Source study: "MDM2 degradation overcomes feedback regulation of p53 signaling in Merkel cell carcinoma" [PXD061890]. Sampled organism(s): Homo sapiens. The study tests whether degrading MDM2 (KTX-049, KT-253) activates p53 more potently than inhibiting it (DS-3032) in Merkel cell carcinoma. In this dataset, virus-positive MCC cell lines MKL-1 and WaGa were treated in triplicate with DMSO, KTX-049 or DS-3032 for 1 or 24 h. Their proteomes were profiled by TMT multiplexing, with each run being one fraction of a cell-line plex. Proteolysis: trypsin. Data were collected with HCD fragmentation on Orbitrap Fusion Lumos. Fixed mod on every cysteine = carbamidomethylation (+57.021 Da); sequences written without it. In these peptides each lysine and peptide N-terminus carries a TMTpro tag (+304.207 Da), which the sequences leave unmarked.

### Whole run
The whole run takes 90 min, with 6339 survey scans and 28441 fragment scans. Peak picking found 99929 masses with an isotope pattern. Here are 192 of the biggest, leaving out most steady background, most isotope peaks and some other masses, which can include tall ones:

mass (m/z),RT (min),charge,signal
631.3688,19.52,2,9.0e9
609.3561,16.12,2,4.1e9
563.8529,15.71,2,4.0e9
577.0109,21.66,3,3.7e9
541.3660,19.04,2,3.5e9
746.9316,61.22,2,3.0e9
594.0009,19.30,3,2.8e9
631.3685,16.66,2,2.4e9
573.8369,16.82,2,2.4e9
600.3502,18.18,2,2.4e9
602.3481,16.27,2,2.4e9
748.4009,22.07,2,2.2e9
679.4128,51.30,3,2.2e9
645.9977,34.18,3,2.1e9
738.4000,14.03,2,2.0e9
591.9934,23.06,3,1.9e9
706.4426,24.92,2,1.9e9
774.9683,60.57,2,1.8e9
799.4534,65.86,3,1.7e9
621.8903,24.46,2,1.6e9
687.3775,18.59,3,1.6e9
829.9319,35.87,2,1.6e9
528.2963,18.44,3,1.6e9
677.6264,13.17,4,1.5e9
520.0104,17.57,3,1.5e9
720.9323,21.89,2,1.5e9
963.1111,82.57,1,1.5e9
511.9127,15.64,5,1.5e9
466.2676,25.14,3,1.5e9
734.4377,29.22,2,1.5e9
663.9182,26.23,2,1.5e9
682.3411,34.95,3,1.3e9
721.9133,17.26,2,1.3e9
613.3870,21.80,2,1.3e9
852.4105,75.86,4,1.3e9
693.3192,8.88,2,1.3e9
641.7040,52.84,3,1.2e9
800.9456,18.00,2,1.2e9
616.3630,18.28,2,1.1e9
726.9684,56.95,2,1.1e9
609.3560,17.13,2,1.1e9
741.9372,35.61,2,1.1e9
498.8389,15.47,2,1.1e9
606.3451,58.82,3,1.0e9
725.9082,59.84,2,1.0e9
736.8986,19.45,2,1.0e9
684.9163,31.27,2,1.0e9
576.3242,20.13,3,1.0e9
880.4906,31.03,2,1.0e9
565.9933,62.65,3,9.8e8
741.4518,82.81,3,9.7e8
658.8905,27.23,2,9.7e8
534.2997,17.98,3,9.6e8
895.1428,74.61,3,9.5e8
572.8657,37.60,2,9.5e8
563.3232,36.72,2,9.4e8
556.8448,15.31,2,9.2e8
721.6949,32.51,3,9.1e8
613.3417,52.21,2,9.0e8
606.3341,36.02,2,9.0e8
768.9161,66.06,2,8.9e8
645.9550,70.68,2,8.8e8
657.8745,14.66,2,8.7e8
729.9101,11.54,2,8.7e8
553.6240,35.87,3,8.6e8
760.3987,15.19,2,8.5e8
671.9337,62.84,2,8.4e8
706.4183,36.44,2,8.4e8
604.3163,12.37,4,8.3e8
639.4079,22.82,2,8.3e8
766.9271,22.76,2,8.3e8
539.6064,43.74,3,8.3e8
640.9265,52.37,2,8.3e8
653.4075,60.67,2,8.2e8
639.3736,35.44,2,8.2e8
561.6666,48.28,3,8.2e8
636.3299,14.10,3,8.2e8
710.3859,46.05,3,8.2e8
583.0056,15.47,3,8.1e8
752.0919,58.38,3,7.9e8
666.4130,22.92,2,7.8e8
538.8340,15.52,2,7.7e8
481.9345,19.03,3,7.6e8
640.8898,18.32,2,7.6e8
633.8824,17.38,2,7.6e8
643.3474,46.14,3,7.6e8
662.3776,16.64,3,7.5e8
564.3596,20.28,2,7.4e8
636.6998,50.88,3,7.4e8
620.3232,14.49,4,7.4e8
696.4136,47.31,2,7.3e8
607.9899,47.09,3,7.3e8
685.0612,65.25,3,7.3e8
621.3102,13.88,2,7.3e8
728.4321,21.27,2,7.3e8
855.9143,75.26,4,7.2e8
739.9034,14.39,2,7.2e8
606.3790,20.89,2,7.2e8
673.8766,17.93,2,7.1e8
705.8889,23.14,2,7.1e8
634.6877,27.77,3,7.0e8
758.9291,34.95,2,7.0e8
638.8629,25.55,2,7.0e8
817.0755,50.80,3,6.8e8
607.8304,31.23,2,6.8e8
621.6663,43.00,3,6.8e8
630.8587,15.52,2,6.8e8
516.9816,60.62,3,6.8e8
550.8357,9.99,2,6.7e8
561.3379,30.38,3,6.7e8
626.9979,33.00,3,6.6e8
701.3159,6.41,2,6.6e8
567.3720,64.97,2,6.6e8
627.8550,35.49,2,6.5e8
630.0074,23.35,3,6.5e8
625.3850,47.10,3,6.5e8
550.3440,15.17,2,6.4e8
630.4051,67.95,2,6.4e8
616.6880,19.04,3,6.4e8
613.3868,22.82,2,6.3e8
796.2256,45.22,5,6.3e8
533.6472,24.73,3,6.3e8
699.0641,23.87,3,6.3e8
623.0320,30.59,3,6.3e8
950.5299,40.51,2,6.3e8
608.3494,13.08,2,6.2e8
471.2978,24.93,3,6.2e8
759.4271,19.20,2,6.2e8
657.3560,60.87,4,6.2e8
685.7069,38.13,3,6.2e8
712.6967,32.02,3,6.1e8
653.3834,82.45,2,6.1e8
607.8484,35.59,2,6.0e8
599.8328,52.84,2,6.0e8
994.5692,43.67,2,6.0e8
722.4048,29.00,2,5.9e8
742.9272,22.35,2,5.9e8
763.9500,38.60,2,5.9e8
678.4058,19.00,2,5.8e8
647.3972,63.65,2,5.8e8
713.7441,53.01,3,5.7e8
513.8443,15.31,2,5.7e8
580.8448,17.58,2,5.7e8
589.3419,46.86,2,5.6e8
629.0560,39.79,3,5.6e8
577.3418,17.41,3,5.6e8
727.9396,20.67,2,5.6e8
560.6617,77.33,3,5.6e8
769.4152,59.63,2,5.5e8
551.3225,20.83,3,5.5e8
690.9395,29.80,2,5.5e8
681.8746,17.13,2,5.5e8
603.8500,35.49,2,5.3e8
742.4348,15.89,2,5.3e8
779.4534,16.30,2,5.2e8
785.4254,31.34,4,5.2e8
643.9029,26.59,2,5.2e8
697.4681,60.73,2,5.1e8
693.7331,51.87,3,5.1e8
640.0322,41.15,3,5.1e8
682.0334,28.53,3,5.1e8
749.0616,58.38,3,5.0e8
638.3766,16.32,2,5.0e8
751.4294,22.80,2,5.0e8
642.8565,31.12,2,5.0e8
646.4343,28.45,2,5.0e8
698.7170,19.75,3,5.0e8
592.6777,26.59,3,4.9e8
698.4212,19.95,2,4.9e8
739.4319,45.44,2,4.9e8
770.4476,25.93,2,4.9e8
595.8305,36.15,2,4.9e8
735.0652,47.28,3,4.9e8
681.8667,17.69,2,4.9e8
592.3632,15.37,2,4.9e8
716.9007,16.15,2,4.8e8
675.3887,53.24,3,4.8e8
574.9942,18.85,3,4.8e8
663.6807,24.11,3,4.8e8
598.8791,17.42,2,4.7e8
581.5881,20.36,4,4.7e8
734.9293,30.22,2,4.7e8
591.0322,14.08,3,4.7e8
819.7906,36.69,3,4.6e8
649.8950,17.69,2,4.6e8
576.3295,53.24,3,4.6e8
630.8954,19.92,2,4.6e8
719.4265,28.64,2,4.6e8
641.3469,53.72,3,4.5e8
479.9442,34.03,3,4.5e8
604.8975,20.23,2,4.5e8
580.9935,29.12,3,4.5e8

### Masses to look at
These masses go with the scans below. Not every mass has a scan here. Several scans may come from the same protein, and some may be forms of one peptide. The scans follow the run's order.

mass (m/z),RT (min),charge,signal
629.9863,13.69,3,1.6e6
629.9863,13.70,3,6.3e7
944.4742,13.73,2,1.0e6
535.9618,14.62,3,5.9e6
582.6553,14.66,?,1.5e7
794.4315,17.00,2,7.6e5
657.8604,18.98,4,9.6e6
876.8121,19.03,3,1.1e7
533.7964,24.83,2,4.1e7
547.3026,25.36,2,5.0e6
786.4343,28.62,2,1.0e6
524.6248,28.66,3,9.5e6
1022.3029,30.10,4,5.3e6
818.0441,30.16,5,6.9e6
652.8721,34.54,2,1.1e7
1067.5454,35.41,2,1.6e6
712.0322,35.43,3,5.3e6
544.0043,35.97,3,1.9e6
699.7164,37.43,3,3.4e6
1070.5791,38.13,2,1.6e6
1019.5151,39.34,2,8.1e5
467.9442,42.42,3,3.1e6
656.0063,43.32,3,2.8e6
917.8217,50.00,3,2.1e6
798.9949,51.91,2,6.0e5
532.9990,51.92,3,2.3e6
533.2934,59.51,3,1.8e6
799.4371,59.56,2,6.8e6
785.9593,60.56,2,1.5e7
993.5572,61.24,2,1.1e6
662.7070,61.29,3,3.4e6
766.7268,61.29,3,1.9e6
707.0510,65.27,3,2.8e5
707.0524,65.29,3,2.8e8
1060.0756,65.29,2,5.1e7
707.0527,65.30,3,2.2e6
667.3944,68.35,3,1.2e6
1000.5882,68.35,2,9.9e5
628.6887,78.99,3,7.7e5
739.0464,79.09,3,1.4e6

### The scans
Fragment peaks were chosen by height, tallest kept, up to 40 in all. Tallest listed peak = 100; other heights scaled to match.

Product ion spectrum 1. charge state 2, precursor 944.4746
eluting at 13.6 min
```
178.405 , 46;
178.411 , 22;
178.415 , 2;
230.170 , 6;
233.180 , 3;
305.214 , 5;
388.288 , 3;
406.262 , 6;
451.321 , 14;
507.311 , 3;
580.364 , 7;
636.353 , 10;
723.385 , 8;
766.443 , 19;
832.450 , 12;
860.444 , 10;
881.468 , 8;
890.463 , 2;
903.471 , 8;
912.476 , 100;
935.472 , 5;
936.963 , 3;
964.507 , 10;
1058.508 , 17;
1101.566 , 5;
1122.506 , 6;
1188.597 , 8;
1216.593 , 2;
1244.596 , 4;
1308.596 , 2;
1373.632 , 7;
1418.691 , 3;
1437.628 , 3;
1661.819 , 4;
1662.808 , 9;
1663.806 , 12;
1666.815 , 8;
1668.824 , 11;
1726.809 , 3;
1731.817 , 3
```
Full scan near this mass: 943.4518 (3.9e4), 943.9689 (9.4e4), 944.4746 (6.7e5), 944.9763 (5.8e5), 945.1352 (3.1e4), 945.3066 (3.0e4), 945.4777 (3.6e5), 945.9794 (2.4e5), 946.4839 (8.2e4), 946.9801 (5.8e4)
Peptide: TTESHM(ox)DWEK (confident)
Peak assignments: {"cleaved tag": 305.21, "b1": 406.26, "y1": 451.32, "b2": 507.31, "y2": 580.36, "b3": 636.35, "b4": 723.39, "y3": 766.44, "a5": 832.45, "b5": 860.44, "y4": 881.47, "prec-64^2": 912.48, "prec-18^2": 935.47, "y5-64": 964.51, "b7-64": 1058.51, "y6-64": 1101.57, "b7": 1122.51, "y7-64": 1188.60, "b8-64": 1244.60, "b8": 1308.60, "b9-64": 1373.63, "y9-64": 1418.69, "b9": 1437.63}

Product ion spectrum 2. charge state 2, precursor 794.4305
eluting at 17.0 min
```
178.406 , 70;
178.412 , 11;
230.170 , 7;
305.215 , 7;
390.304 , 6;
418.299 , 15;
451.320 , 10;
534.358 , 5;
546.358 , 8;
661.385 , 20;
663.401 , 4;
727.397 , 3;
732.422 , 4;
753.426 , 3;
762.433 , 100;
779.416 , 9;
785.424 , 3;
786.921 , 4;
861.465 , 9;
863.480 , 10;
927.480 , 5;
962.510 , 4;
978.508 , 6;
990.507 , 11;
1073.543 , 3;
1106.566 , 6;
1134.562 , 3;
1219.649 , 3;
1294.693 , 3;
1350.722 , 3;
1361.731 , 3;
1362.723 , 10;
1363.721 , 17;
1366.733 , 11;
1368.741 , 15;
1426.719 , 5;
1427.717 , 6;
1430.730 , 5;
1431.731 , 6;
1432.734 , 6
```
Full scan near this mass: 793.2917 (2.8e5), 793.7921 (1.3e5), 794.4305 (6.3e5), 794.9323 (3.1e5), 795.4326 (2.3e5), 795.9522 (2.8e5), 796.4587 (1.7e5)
Peptide: LQDAEEM(ox)K (confident)
Peak assignments: {"cleaved tag": 305.22, "a1": 390.30, "b1": 418.30, "y1": 451.32, "y2-64": 534.36, "b2": 546.36, "b3": 661.39, "y3-64": 663.40, "y3": 727.40, "b4": 732.42, "prec-64^2": 762.43, "prec-18^2": 785.42, "b5": 861.47, "y5-64": 863.48, "y5": 927.48, "a6": 962.51, "y6-64": 978.51, "b6": 990.51, "b7-64": 1073.54, "y7-64": 1106.57}

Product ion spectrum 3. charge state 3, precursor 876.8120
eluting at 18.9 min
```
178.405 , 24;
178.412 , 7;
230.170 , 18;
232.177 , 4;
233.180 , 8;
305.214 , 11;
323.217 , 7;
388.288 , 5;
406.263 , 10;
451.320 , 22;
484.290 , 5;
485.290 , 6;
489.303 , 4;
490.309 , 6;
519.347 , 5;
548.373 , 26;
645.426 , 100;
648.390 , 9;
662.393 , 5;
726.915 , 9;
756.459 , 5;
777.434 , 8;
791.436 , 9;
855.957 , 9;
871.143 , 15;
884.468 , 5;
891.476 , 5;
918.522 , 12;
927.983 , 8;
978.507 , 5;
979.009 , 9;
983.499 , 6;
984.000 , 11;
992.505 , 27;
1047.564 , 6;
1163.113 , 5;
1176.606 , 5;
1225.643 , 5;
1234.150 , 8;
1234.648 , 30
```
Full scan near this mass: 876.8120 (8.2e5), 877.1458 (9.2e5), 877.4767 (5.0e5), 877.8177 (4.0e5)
Peptide: TLEENKEEEGSEPPK (confident)
Peak assignments: {"cleaved tag": 305.21, "y3^2": 323.22, "b1": 406.26, "y1": 451.32, "b2": 519.35, "y2": 548.37, "y3": 645.43, "b3": 648.39, "b6^2": 662.39, "b7^2": 726.92, "y4-18": 756.46, "b4": 777.43, "b8^2": 791.44, "b9^2": 855.96, "prec-17^3": 871.14, "b10^2": 884.47, "b5": 891.48, "y6": 918.52, "b11^2": 927.98, "b12-18^2": 983.50, "b12-17^2": 984.00, "b12^2": 992.51, "y7": 1047.56, "y8": 1176.61}

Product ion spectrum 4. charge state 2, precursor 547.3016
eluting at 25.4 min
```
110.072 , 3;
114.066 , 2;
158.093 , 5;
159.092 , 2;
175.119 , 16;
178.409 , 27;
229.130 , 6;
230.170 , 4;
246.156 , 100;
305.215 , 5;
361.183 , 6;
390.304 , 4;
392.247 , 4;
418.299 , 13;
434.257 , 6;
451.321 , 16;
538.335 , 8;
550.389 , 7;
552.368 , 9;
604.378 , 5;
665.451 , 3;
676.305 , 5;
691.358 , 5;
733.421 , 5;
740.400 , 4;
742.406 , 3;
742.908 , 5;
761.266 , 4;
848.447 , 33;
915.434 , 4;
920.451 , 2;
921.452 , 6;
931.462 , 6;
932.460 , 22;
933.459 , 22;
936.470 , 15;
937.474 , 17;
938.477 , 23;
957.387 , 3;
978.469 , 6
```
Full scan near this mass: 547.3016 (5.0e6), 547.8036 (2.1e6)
Peptide: LPSMDAR (possible)
Peak assignments: {"y1-17": 158.09, "y1": 175.12, "y2-17": 229.13, "y2": 246.16, "cleaved tag": 305.22, "y3": 361.18, "a1": 390.30, "b1": 418.30, "y6": 676.31, "b4": 733.42, "b5": 848.45}

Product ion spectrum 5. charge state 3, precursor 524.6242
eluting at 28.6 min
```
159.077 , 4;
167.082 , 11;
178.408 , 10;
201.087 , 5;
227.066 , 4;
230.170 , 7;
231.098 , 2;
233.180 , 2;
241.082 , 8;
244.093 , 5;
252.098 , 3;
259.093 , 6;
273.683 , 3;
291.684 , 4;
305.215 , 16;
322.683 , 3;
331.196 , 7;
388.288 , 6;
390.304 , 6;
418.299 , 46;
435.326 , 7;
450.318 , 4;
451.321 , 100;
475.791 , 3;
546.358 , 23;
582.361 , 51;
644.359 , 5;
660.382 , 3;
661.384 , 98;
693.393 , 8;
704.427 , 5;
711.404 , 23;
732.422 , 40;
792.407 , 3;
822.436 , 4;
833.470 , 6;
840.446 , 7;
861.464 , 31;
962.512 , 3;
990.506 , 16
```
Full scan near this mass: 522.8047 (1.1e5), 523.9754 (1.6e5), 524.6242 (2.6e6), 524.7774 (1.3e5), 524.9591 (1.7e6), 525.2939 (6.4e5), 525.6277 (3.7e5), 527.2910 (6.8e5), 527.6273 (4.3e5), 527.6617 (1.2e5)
Against scan 2, this peptide measures about 16.00 Da lighter. The peaks in common include that scan's b1, b2, b3, b4, b5, b6 and y1. Shifted by that mass: scan 2's y3 to 711.40.
Peptide: LQDAEEMK (confident)
Peak assignments: {"AE internal": 201.09, "EE-28 internal": 231.10, "EE-18 internal": 241.08, "QD internal": 244.09, "EE internal": 259.09, "y2^2": 291.68, "cleaved tag": 305.22, "a1": 390.30, "b1": 418.30, "y1": 451.32, "b2": 546.36, "y2": 582.36, "b3-17": 644.36, "b3": 661.38, "y3-18": 693.39, "a4": 704.43, "y3": 711.40, "b4": 732.42, "y4-18": 822.44, "a5": 833.47, "y4": 840.45, "b5": 861.46, "a6": 962.51, "b6": 990.51}

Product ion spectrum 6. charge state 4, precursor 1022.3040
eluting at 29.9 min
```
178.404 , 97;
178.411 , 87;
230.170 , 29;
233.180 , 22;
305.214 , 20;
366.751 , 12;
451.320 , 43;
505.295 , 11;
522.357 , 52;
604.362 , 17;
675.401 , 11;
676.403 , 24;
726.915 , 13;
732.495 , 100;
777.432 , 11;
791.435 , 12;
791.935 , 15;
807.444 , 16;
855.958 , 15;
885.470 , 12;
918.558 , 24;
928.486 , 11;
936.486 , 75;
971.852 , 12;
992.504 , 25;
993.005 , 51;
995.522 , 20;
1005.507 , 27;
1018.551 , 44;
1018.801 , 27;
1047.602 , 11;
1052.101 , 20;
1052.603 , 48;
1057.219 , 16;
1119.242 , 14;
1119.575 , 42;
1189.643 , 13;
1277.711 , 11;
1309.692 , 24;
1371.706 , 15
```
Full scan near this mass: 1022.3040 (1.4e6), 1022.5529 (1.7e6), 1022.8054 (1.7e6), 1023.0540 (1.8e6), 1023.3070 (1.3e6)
Compared with scan 3, the neutral mass is about 1457.77 Da heavier. The peaks in common include that scan's b4, b7^2, b8^2, b9^2, b12^2 and y1. Shifted by that mass, divided by the ion's charge: scan 3's y3^2 to 1052.10 (y14^2 here).
Peptide: TLEENKEEEGSEPPKAETQEGEPIAK (probable)
Peak assignments: {"cleaved tag": 305.21, "y4^2": 366.75, "y1": 451.32, "y2": 522.36, "b7^2": 726.92, "y4": 732.50, "b4": 777.43, "b8^2": 791.44, "b8^2 iso1": 791.94, "b9^2": 855.96, "y6": 918.56, "b12^2": 992.50, "b12^2 iso1": 993.01, "y7": 1047.60, "y14^2": 1052.10, "y14^2 iso1": 1052.60}

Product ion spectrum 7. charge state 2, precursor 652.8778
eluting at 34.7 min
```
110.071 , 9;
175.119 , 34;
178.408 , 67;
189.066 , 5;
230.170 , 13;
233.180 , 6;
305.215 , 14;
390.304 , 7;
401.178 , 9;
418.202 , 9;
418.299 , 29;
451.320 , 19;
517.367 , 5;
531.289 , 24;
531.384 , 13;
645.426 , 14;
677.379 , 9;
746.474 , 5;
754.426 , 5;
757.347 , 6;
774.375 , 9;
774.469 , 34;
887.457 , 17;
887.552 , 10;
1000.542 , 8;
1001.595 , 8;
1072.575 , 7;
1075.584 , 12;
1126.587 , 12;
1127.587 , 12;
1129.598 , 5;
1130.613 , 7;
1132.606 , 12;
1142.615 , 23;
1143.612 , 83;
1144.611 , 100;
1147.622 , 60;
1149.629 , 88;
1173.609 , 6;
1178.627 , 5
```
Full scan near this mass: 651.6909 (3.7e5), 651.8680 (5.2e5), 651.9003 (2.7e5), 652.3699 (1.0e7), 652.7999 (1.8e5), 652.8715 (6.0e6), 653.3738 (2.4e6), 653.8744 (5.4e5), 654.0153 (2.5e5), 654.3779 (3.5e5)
Peptide: LINELNER (confident)
Peak assignments: {"y1": 175.12, "cleaved tag": 305.22, "a1": 390.30, "y3-17": 401.18, "y3": 418.20, "b1": 418.30, "y4": 531.29, "b2": 531.38, "b3": 645.43, "a4": 746.47, "y6-17": 757.35, "y6": 774.38, "b4": 774.47, "y7": 887.46, "b5": 887.55, "b6": 1001.60}

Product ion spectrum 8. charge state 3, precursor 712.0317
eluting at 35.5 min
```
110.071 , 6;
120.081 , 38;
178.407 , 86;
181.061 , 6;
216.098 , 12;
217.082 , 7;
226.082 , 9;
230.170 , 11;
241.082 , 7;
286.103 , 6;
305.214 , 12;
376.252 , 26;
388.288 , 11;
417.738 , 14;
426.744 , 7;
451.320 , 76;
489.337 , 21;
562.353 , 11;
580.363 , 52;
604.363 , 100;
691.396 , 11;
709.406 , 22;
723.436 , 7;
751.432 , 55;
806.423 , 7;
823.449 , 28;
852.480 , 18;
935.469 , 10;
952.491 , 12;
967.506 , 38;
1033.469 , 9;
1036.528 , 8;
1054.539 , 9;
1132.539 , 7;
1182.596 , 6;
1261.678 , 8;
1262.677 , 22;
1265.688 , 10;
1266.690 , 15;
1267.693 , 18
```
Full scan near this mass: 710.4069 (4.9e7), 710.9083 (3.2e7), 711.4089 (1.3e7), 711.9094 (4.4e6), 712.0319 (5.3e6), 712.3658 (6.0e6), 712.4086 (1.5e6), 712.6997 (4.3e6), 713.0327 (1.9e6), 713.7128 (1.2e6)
Peptide: ALDFTDSQENEEK (confident)
Peak assignments: {"Imm-F": 120.08, "SQ internal": 216.10, "TD internal": 217.08, "cleaved tag": 305.21, "b1": 376.25, "y1": 451.32, "b2": 489.34, "y2-18": 562.35, "y2": 580.36, "b3": 604.36, "y3-18": 691.40, "y3": 709.41, "a4": 723.44, "b4": 751.43, "y4-17": 806.42, "y4": 823.45, "b5": 852.48, "y5-17": 935.47, "y5": 952.49, "b6": 967.51, "b7-18": 1036.53, "b7": 1054.54, "b8": 1182.60}

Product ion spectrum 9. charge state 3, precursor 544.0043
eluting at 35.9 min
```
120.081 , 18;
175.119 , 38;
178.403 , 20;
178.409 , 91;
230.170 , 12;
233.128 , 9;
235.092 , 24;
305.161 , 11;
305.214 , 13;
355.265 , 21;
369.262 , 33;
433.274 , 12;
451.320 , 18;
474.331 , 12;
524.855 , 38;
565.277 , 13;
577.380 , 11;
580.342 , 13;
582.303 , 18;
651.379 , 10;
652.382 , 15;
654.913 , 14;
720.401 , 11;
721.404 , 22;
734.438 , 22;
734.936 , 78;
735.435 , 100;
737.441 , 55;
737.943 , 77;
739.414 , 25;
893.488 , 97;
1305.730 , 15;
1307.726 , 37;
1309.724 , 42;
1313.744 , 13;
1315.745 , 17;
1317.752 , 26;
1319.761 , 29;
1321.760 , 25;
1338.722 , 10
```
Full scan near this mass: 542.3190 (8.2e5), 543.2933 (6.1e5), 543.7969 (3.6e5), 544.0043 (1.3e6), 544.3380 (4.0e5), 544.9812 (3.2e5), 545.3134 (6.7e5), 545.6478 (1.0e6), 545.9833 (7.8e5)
Peptide: KPLTPYFR (confident)
Peak assignments: {"Imm-F": 120.08, "y1": 175.12, "y2-17": 305.16, "cleaved tag": 305.21, "b1^2": 369.26, "b3^2": 474.33, "b4^2": 524.86, "y4-17": 565.28, "y4": 582.30, "b6^2": 654.91, "y7": 893.49}

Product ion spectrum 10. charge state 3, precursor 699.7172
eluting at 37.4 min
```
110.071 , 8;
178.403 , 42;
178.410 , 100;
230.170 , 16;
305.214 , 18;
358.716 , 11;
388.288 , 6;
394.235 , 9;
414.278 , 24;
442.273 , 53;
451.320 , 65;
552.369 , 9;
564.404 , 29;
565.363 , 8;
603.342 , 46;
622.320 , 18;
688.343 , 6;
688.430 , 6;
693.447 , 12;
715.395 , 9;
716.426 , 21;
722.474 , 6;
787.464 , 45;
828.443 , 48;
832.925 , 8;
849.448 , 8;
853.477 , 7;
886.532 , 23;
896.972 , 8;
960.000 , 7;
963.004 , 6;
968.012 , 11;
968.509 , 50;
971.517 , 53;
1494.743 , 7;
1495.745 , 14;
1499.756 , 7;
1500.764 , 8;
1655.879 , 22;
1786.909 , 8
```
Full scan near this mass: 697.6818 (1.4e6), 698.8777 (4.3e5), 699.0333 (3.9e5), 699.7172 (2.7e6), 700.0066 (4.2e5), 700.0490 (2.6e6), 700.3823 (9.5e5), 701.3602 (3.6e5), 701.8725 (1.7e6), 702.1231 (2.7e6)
Peptide: none found

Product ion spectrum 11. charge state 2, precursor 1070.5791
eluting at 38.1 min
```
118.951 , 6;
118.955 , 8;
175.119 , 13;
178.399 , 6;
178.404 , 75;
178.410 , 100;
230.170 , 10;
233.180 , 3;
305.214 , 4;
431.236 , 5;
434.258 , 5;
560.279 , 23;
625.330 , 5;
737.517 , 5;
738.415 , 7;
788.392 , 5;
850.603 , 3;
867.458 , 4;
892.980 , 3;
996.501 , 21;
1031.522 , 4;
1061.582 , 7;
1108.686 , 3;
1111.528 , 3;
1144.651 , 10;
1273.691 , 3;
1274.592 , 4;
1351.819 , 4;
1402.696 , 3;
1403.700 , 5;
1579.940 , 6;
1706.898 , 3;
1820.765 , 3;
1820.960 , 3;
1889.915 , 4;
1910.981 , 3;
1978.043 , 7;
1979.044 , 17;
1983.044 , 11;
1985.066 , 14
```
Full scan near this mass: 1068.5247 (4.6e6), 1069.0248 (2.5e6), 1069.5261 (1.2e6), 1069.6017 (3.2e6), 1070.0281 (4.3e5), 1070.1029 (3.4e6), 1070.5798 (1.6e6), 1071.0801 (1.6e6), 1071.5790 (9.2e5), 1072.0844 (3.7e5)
Peptide: EKYDEEISSLYR (confident)
Peak assignments: {"y1": 175.12, "cleaved tag": 305.21, "b1": 434.26, "y5": 625.33, "y6": 738.42, "y7": 867.46, "b10-18^2": 892.98, "y8": 996.50, "y9": 1111.53, "b4": 1144.65, "b5": 1273.69, "y10": 1274.59, "y11": 1706.90}

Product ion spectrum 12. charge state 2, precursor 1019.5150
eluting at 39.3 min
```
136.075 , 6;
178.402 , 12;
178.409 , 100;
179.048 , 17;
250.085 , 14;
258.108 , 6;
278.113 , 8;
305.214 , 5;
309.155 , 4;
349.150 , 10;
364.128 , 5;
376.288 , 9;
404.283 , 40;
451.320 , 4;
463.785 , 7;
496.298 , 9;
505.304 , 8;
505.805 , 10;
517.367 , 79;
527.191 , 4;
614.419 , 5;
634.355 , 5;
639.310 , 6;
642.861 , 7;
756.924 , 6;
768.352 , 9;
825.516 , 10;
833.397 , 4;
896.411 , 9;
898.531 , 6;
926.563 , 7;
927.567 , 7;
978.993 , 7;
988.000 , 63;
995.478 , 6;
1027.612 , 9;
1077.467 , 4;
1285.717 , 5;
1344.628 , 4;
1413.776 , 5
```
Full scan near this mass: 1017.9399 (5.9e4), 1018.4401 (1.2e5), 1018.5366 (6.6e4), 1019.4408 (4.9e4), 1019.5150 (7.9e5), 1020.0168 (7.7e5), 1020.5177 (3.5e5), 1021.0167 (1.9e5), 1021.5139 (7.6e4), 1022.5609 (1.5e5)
Peptide: VLPPNTTQEQVYNAC (confident)
Peak assignments: {"Imm-Y": 136.08, "y1": 179.05, "y2": 250.09, "cleaved tag": 305.21, "PPN internal": 309.16, "YNA internal": 349.15, "y3": 364.13, "a1": 376.29, "b1": 404.28, "b2": 517.37, "y4": 527.19, "b3": 614.42, "PPNTTQ internal": 639.31, "b5": 825.52, "b6": 926.56, "b6 iso1": 927.57, "b7": 1027.61}

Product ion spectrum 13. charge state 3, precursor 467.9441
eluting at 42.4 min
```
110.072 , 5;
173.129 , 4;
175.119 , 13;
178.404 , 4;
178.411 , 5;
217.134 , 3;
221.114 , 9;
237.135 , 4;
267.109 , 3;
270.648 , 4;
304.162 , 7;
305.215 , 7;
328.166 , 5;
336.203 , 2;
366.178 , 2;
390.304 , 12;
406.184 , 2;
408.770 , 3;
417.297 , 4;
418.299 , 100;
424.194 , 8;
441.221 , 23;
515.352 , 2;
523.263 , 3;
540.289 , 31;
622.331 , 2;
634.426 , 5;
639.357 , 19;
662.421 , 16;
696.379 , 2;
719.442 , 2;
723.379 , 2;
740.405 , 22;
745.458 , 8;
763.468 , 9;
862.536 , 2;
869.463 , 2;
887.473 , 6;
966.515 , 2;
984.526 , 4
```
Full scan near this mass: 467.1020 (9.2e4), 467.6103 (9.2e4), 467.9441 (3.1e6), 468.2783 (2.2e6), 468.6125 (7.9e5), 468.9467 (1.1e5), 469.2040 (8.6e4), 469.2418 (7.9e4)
Peptide: LPFTVVHER (confident)
Peak assignments: {"Imm-H": 110.07, "y1": 175.12, "y3^2": 221.11, "VH internal": 237.14, "HE internal": 267.11, "y4^2": 270.65, "y2": 304.16, "cleaved tag": 305.22, "VVH internal": 336.20, "VHE internal": 366.18, "a1": 390.30, "b1": 418.30, "y3-17": 424.19, "y3": 441.22, "b2": 515.35, "y4-17": 523.26, "y4": 540.29, "y5-17": 622.33, "a3": 634.43, "y5": 639.36, "b3": 662.42, "y6-17": 723.38, "y6": 740.41, "b4-18": 745.46, "b4": 763.47, "b5": 862.54, "y7-18": 869.46, "y7": 887.47, "y8-18": 966.52, "y8": 984.53}

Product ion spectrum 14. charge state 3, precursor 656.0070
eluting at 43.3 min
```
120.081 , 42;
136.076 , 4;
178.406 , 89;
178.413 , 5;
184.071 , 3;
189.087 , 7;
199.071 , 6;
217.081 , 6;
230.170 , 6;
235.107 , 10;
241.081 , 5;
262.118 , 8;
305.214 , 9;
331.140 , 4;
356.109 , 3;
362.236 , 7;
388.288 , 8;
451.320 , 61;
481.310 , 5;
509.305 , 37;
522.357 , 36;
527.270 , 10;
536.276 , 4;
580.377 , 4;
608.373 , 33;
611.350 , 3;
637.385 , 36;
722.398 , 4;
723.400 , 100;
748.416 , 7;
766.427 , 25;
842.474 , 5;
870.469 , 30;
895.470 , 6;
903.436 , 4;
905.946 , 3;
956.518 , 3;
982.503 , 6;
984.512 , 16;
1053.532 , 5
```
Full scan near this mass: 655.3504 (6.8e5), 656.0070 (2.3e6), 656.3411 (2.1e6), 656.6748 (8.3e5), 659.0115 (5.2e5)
Peptide: GFVDFNSEEDAK (confident)
Peak assignments: {"Imm-F": 120.08, "SE-28 internal": 189.09, "SE-18 internal": 199.07, "SE internal": 217.08, "FN internal": 262.12, "cleaved tag": 305.21, "b1": 362.24, "y1": 451.32, "a2": 481.31, "b2": 509.31, "y2": 522.36, "a3": 580.38, "b3": 608.37, "y3": 637.39, "b4": 723.40, "y4-18": 748.42, "y4": 766.43, "a5": 842.47, "b5": 870.47, "y5": 895.47, "a6": 956.52, "y6": 982.50, "b6": 984.51, "b7-18": 1053.53}

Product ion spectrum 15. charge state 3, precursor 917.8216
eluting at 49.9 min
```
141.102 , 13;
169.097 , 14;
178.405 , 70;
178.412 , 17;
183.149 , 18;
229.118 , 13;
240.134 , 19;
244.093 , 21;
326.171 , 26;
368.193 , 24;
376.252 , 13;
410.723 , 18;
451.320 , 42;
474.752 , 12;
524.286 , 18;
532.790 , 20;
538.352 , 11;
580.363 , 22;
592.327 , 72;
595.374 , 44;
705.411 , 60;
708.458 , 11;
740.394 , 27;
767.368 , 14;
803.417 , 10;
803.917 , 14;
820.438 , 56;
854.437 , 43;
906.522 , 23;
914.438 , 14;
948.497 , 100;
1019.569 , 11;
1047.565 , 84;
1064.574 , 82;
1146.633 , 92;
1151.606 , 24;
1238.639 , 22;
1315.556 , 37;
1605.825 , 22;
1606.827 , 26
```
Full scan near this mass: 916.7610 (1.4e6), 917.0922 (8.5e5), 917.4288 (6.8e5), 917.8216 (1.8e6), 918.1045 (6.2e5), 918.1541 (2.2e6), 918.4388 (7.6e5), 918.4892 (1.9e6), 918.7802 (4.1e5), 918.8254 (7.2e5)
Peptide: ASEIDQVVPAAQSSPINCEK (confident)
Peak assignments: {"PA-28 internal": 141.10, "PA internal": 169.10, "ID internal": 229.12, "PAA internal": 240.13, "DQ internal": 244.09, "PAAQ internal": 368.19, "b1": 376.25, "y1": 451.32, "y6^2": 532.79, "y2": 580.36, "b3": 592.33, "b4": 705.41, "y3": 740.39, "y12^2": 803.42, "y12^2 iso1": 803.92, "b5": 820.44, "y4": 854.44, "b6": 948.50, "a7": 1019.57, "b7": 1047.57, "y6": 1064.57, "b8": 1146.63, "y7": 1151.61, "y8": 1238.64, "y12": 1605.83, "y12 iso1": 1606.83}

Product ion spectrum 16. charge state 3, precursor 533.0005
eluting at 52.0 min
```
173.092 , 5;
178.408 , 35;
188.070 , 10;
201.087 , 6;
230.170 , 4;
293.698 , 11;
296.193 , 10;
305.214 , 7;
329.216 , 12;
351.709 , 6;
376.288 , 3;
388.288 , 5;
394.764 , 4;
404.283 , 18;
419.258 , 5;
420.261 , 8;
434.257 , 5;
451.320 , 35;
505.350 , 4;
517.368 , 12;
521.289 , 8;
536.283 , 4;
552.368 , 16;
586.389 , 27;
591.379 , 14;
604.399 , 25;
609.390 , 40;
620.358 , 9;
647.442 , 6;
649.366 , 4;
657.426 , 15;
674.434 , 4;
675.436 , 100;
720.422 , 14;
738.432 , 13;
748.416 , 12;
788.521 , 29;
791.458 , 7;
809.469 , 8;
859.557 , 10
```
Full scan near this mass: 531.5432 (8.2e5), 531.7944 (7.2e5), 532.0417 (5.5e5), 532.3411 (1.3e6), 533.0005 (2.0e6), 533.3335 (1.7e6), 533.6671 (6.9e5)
Peptide: VISALAEGTK (confident)
Peak assignments: {"AE-28 internal": 173.09, "AE internal": 201.09, "y3-18^2": 296.19, "cleaved tag": 305.21, "a1": 376.29, "b1": 404.28, "y1": 451.32, "b2": 517.37, "y2": 552.37, "b3-18": 586.39, "y3-18": 591.38, "b3": 604.40, "y3": 609.39, "a4": 647.44, "b4-18": 657.43, "b4": 675.44, "y4-18": 720.42, "y4": 738.43, "b5": 788.52, "y5-18": 791.46, "y5": 809.47, "b6": 859.56}

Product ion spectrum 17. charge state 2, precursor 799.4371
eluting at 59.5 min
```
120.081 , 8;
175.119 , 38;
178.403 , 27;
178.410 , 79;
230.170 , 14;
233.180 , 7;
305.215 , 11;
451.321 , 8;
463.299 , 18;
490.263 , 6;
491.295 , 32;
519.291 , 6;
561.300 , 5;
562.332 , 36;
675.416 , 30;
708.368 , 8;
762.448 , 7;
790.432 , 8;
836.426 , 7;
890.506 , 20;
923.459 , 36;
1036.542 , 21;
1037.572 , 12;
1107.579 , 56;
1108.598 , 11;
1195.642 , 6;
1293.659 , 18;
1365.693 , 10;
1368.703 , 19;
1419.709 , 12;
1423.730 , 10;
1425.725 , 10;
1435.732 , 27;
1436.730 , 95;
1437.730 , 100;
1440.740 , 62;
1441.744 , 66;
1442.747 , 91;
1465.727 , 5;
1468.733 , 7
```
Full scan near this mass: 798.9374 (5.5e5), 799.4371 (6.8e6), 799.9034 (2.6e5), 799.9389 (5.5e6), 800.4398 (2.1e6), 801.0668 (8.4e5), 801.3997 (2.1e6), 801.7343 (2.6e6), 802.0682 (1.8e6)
Peptide: WAISQFASVER (confident)
Peak assignments: {"Imm-F": 120.08, "y1": 175.12, "cleaved tag": 305.22, "a1": 463.30, "y4": 490.26, "b1": 491.30, "y5": 561.30, "b2": 562.33, "b3": 675.42, "y6": 708.37, "b4": 762.45, "prec-18^2": 790.43, "y7": 836.43, "b5": 890.51, "y8": 923.46, "y9": 1036.54, "b6": 1037.57, "y10": 1107.58, "b8": 1195.64}

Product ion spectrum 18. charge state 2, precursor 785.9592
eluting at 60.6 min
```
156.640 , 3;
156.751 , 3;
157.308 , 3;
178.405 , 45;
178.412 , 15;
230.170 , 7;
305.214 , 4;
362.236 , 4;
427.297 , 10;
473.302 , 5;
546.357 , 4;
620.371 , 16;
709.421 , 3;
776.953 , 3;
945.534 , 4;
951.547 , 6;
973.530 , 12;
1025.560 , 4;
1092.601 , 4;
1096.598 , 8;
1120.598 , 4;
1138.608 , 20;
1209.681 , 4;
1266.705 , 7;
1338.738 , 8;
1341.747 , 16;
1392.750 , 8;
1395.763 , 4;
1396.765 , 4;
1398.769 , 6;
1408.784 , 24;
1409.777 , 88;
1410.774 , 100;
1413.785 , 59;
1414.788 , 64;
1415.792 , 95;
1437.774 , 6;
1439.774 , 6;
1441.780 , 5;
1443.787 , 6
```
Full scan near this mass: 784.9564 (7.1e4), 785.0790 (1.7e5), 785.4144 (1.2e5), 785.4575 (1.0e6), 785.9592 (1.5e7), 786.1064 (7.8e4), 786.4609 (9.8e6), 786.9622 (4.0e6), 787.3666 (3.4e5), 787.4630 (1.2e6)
Peptide: GIAYIEFK and a sodium ion in place of a proton (+21.982 Da), position not fixed by the fragments (possible)
Peak assignments: {"cleaved tag": 305.21, "b1": 362.24, "b3": 546.36, "b4": 709.42, "prec-18^2": 776.95, "a6": 945.53, "b6": 973.53, "y5": 1025.56, "a7": 1092.60, "y6": 1096.60, "b7": 1120.60, "y7": 1209.68}

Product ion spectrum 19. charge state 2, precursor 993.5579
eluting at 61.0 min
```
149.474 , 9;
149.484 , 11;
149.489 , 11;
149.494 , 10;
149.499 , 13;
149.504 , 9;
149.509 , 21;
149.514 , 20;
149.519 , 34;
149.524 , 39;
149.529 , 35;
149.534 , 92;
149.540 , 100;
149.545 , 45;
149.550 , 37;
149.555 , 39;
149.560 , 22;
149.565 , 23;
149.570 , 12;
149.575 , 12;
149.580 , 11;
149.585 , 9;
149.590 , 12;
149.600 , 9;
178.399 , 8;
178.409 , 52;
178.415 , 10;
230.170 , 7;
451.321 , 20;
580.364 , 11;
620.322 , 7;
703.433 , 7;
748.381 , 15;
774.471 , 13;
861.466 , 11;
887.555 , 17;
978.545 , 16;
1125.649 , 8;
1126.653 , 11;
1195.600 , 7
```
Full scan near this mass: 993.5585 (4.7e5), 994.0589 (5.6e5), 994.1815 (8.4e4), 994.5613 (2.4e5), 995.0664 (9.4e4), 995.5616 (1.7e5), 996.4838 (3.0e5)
Peptide: GEEQIGFELVEK (probable)
Peak assignments: {"y1": 451.32, "y2": 580.36, "b3": 620.32, "b4": 748.38, "b5": 861.47, "y7": 1125.65, "y7 iso1": 1126.65}

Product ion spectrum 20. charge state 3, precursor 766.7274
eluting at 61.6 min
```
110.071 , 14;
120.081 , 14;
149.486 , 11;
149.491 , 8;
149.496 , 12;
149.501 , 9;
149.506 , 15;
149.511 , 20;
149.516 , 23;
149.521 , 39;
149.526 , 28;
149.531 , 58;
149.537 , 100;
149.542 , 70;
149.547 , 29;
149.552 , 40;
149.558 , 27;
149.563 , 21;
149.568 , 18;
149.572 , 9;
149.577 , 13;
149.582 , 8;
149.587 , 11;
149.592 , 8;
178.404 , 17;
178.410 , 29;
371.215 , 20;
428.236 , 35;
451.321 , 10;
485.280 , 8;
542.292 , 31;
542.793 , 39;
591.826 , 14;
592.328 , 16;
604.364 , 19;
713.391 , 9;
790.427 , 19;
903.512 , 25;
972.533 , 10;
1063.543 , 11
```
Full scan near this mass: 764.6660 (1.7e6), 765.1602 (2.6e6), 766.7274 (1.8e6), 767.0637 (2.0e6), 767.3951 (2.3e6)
Peptide: unidentified

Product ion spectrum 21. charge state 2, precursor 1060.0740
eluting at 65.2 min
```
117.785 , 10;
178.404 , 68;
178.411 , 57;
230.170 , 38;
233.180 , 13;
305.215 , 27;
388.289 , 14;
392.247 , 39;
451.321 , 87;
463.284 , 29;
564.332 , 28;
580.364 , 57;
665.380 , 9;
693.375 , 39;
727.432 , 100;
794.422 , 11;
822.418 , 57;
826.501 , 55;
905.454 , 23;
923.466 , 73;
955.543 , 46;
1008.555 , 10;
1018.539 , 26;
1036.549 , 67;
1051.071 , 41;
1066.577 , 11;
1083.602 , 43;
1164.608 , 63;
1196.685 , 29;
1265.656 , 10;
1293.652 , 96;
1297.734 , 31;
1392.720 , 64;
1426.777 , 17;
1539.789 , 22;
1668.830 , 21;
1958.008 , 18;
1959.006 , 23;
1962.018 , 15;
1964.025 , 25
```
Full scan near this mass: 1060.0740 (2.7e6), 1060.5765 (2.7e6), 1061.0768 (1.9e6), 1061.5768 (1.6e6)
Peptide: SATEETLQEVFEK (confident)
Peak assignments: {"cleaved tag": 305.22, "b1": 392.25, "y1": 451.32, "b2": 463.28, "b3": 564.33, "y2": 580.36, "a4": 665.38, "b4": 693.38, "y3": 727.43, "a5": 794.42, "b5": 822.42, "y4": 826.50, "b6-18": 905.45, "b6": 923.47, "y5": 955.54, "a7": 1008.56, "b7-18": 1018.54, "b7": 1036.55, "prec-18^2": 1051.07, "y6-17": 1066.58, "y6": 1083.60, "b8": 1164.61, "y7": 1196.69, "a9": 1265.66, "b9": 1293.65, "y8": 1297.73, "b10": 1392.72, "y9": 1426.78, "b11": 1539.79, "b12": 1668.83}

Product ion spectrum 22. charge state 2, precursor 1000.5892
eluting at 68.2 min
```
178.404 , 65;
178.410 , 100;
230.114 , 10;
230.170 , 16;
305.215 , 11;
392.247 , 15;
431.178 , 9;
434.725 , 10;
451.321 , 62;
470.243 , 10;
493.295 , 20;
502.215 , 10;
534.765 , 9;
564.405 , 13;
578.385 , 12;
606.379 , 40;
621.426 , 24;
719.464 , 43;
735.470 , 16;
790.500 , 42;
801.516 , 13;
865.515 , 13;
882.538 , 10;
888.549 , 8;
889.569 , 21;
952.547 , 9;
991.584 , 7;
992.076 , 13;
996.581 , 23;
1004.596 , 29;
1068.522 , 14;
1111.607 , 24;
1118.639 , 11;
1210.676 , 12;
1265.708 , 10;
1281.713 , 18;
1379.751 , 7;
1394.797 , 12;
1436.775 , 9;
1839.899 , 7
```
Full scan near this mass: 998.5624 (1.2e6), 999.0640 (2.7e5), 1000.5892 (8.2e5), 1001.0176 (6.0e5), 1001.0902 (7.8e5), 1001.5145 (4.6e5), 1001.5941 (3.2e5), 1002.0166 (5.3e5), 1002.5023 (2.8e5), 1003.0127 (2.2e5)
Peptide: STILAVDNFNGIK (confident)
Peak assignments: {"cleaved tag": 305.22, "b1": 392.25, "y1": 451.32, "b2": 493.30, "y2": 564.41, "a3": 578.39, "b3": 606.38, "y3": 621.43, "b4": 719.46, "y4": 735.47, "b5": 790.50, "y5-17": 865.52, "y5": 882.54, "b6": 889.57, "prec-18^2": 991.58, "prec-17^2": 992.08, "y6": 996.58, "b7": 1004.60, "y7": 1111.61, "b8": 1118.64, "y8": 1210.68, "b9": 1265.71, "y9": 1281.71, "b10": 1379.75, "y10": 1394.80, "b11": 1436.78}

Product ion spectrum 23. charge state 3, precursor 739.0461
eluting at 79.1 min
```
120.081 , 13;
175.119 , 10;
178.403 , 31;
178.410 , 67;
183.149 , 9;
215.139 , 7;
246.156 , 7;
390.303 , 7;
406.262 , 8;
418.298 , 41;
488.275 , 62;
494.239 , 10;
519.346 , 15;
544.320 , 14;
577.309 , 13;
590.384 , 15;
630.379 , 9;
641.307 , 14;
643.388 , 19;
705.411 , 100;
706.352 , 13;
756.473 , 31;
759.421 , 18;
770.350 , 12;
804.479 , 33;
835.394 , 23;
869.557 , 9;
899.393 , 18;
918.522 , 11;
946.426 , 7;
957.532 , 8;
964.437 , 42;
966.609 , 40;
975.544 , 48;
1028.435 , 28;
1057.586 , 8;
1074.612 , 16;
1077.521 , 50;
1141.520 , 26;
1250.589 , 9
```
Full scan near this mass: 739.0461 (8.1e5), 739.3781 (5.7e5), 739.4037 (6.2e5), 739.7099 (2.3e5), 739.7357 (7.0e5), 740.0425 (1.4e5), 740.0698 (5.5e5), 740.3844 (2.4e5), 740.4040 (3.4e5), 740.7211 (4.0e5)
Peptide: TLADVNGVIEEEFTM(ox)AR (confident)
Peak assignments: {"Imm-F": 120.08, "y1": 175.12, "y2": 246.16, "b1": 406.26, "y4": 494.24, "b2": 519.35, "y5-64": 577.31, "b3": 590.38, "y5": 641.31, "b4": 705.41, "y6-64": 706.35, "y6": 770.35, "b5": 804.48, "y7-64": 835.39, "y7": 899.39, "b6": 918.52, "b7-18": 957.53, "y8-64": 964.44, "b7": 975.54, "y8": 1028.44, "b8-17": 1057.59, "b8": 1074.61, "y9-64": 1077.52, "y9": 1141.52}

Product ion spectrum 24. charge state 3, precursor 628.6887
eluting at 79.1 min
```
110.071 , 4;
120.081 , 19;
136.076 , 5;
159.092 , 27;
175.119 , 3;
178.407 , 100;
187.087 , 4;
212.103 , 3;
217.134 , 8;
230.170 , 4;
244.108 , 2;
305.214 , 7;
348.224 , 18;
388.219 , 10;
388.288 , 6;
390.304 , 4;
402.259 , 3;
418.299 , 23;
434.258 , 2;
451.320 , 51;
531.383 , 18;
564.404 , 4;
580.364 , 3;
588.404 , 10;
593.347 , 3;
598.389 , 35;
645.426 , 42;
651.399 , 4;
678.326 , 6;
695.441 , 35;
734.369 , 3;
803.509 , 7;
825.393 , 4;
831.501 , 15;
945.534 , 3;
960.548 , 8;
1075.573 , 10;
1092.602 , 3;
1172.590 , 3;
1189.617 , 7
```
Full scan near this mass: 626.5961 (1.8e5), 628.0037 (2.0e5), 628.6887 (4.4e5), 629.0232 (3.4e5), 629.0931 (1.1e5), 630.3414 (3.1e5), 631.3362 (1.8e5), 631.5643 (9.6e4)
Peptide: LIGGWEDNPFK (confident)
Peak assignments: {"Imm-F": 120.08, "Imm-W": 159.09, "NP internal": 212.10, "GW internal": 244.11, "cleaved tag": 305.21, "y3^2": 348.22, "a1": 390.30, "b1": 418.30, "y1": 451.32, "b2": 531.38, "b3": 588.40, "y2": 598.39, "b4": 645.43, "y3": 695.44, "a5": 803.51, "b5": 831.50, "b6": 960.55, "b7": 1075.57, "b8-17": 1172.59, "b8": 1189.62}

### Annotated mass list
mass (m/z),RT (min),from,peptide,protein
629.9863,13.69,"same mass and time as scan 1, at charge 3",TTESHM(ox)DWEK,UBTF
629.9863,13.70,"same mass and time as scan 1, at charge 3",TTESHM(ox)DWEK,UBTF
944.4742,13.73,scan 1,TTESHM(ox)DWEK,UBTF
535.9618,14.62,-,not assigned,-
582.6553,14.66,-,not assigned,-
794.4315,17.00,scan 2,LQDAEEM(ox)K,KIF5C
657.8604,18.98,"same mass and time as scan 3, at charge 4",TLEENKEEEGSEPPK,PPIE
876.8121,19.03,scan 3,TLEENKEEEGSEPPK,PPIE
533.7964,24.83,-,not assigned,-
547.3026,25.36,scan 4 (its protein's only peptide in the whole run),LPSMDAR (only a guess),"ROBO1, if the peptide is right (rests on one peptide)"
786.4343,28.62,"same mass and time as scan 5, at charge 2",LQDAEEMK,KIF5C
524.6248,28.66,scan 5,LQDAEEMK,KIF5C
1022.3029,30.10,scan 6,TLEENKEEEGSEPPKAETQEGEPIAK,PPIE
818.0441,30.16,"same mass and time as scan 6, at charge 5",TLEENKEEEGSEPPKAETQEGEPIAK,PPIE
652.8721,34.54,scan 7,LINELNER,RBMX2
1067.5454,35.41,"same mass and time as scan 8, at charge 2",ALDFTDSQENEEK,USP1
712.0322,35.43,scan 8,ALDFTDSQENEEK,USP1
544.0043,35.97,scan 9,KPLTPYFR,UBTF
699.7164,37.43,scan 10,not assigned,-
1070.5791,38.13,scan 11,EKYDEEISSLYR,KIF5C
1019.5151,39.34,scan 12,VLPPNTTQEQVYNAC,KIF5C
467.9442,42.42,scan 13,LPFTVVHER,PIGS
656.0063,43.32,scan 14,GFVDFNSEEDAK,NCL
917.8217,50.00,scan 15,ASEIDQVVPAAQSSPINCEK,USP1
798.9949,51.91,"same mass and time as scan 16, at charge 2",VISALAEGTK,KIF5C (or a close relative)
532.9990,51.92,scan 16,VISALAEGTK,KIF5C (or a close relative)
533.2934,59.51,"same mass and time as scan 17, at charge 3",WAISQFASVER,USP1
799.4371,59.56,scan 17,WAISQFASVER,USP1
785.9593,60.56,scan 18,GIAYIEFK with a sodium ion in place of a proton (+21.982 Da); the site is not settled (only a guess),"NCL, if the peptide is right"
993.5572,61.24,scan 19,GEEQIGFELVEK,USP1
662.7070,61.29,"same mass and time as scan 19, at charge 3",GEEQIGFELVEK,USP1
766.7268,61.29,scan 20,not assigned,-
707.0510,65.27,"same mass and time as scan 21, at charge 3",SATEETLQEVFEK,NCL
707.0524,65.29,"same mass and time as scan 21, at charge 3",SATEETLQEVFEK,NCL
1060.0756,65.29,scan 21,SATEETLQEVFEK,NCL
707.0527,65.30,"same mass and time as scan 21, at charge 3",SATEETLQEVFEK,NCL
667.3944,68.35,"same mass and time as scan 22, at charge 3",STILAVDNFNGIK,RBMX2
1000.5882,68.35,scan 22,STILAVDNFNGIK,RBMX2
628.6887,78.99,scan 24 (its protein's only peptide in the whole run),LIGGWEDNPFK,PKHD1L1 (rests on one peptide)
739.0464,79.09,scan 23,TLADVNGVIEEEFTM(ox)AR,KIF5C

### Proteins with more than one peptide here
- Scans 1 and 9: 2 peptides of Nucleolar transcription factor 1 (UBTF, P17480). These scans cover residues 48-57 and 114-121 of its 764 residues.
- Scans 2, 5, 11, 12, 16 and 23: 5 peptides of Kinesin heavy chain isoform 5C (KIF5C, O60282). These scans cover residues 52-66, 265-274, 415-426, 572-588 and 693-700 of its 957 residues. 1 of the peptides could also come from a close relative.
- Scans 3 and 6: 2 peptides of Peptidyl-prolyl cis-trans isomerase E (PPIE, Q9UNP9). These scans cover residues 109-134 of its 301 residues.
- Scans 7 and 22: 2 peptides of RNA-binding motif protein, X-linked 2 (RBMX2, Q9Y388). These scans cover residues 9-16 and 89-101 of its 322 residues.
- Scans 8, 15, 17 and 19: 4 peptides of Ubiquitin carboxyl-terminal hydrolase 1 (USP1, O94782). These scans cover residues 36-48, 54-73, 417-428 and 487-497 of its 785 residues.
- Scans 14 and 21: 2 peptides of Nucleolin (NCL, P19338). These scans cover residues 496-508 and 613-624 of its 710 residues. Scan 18 may belong here too.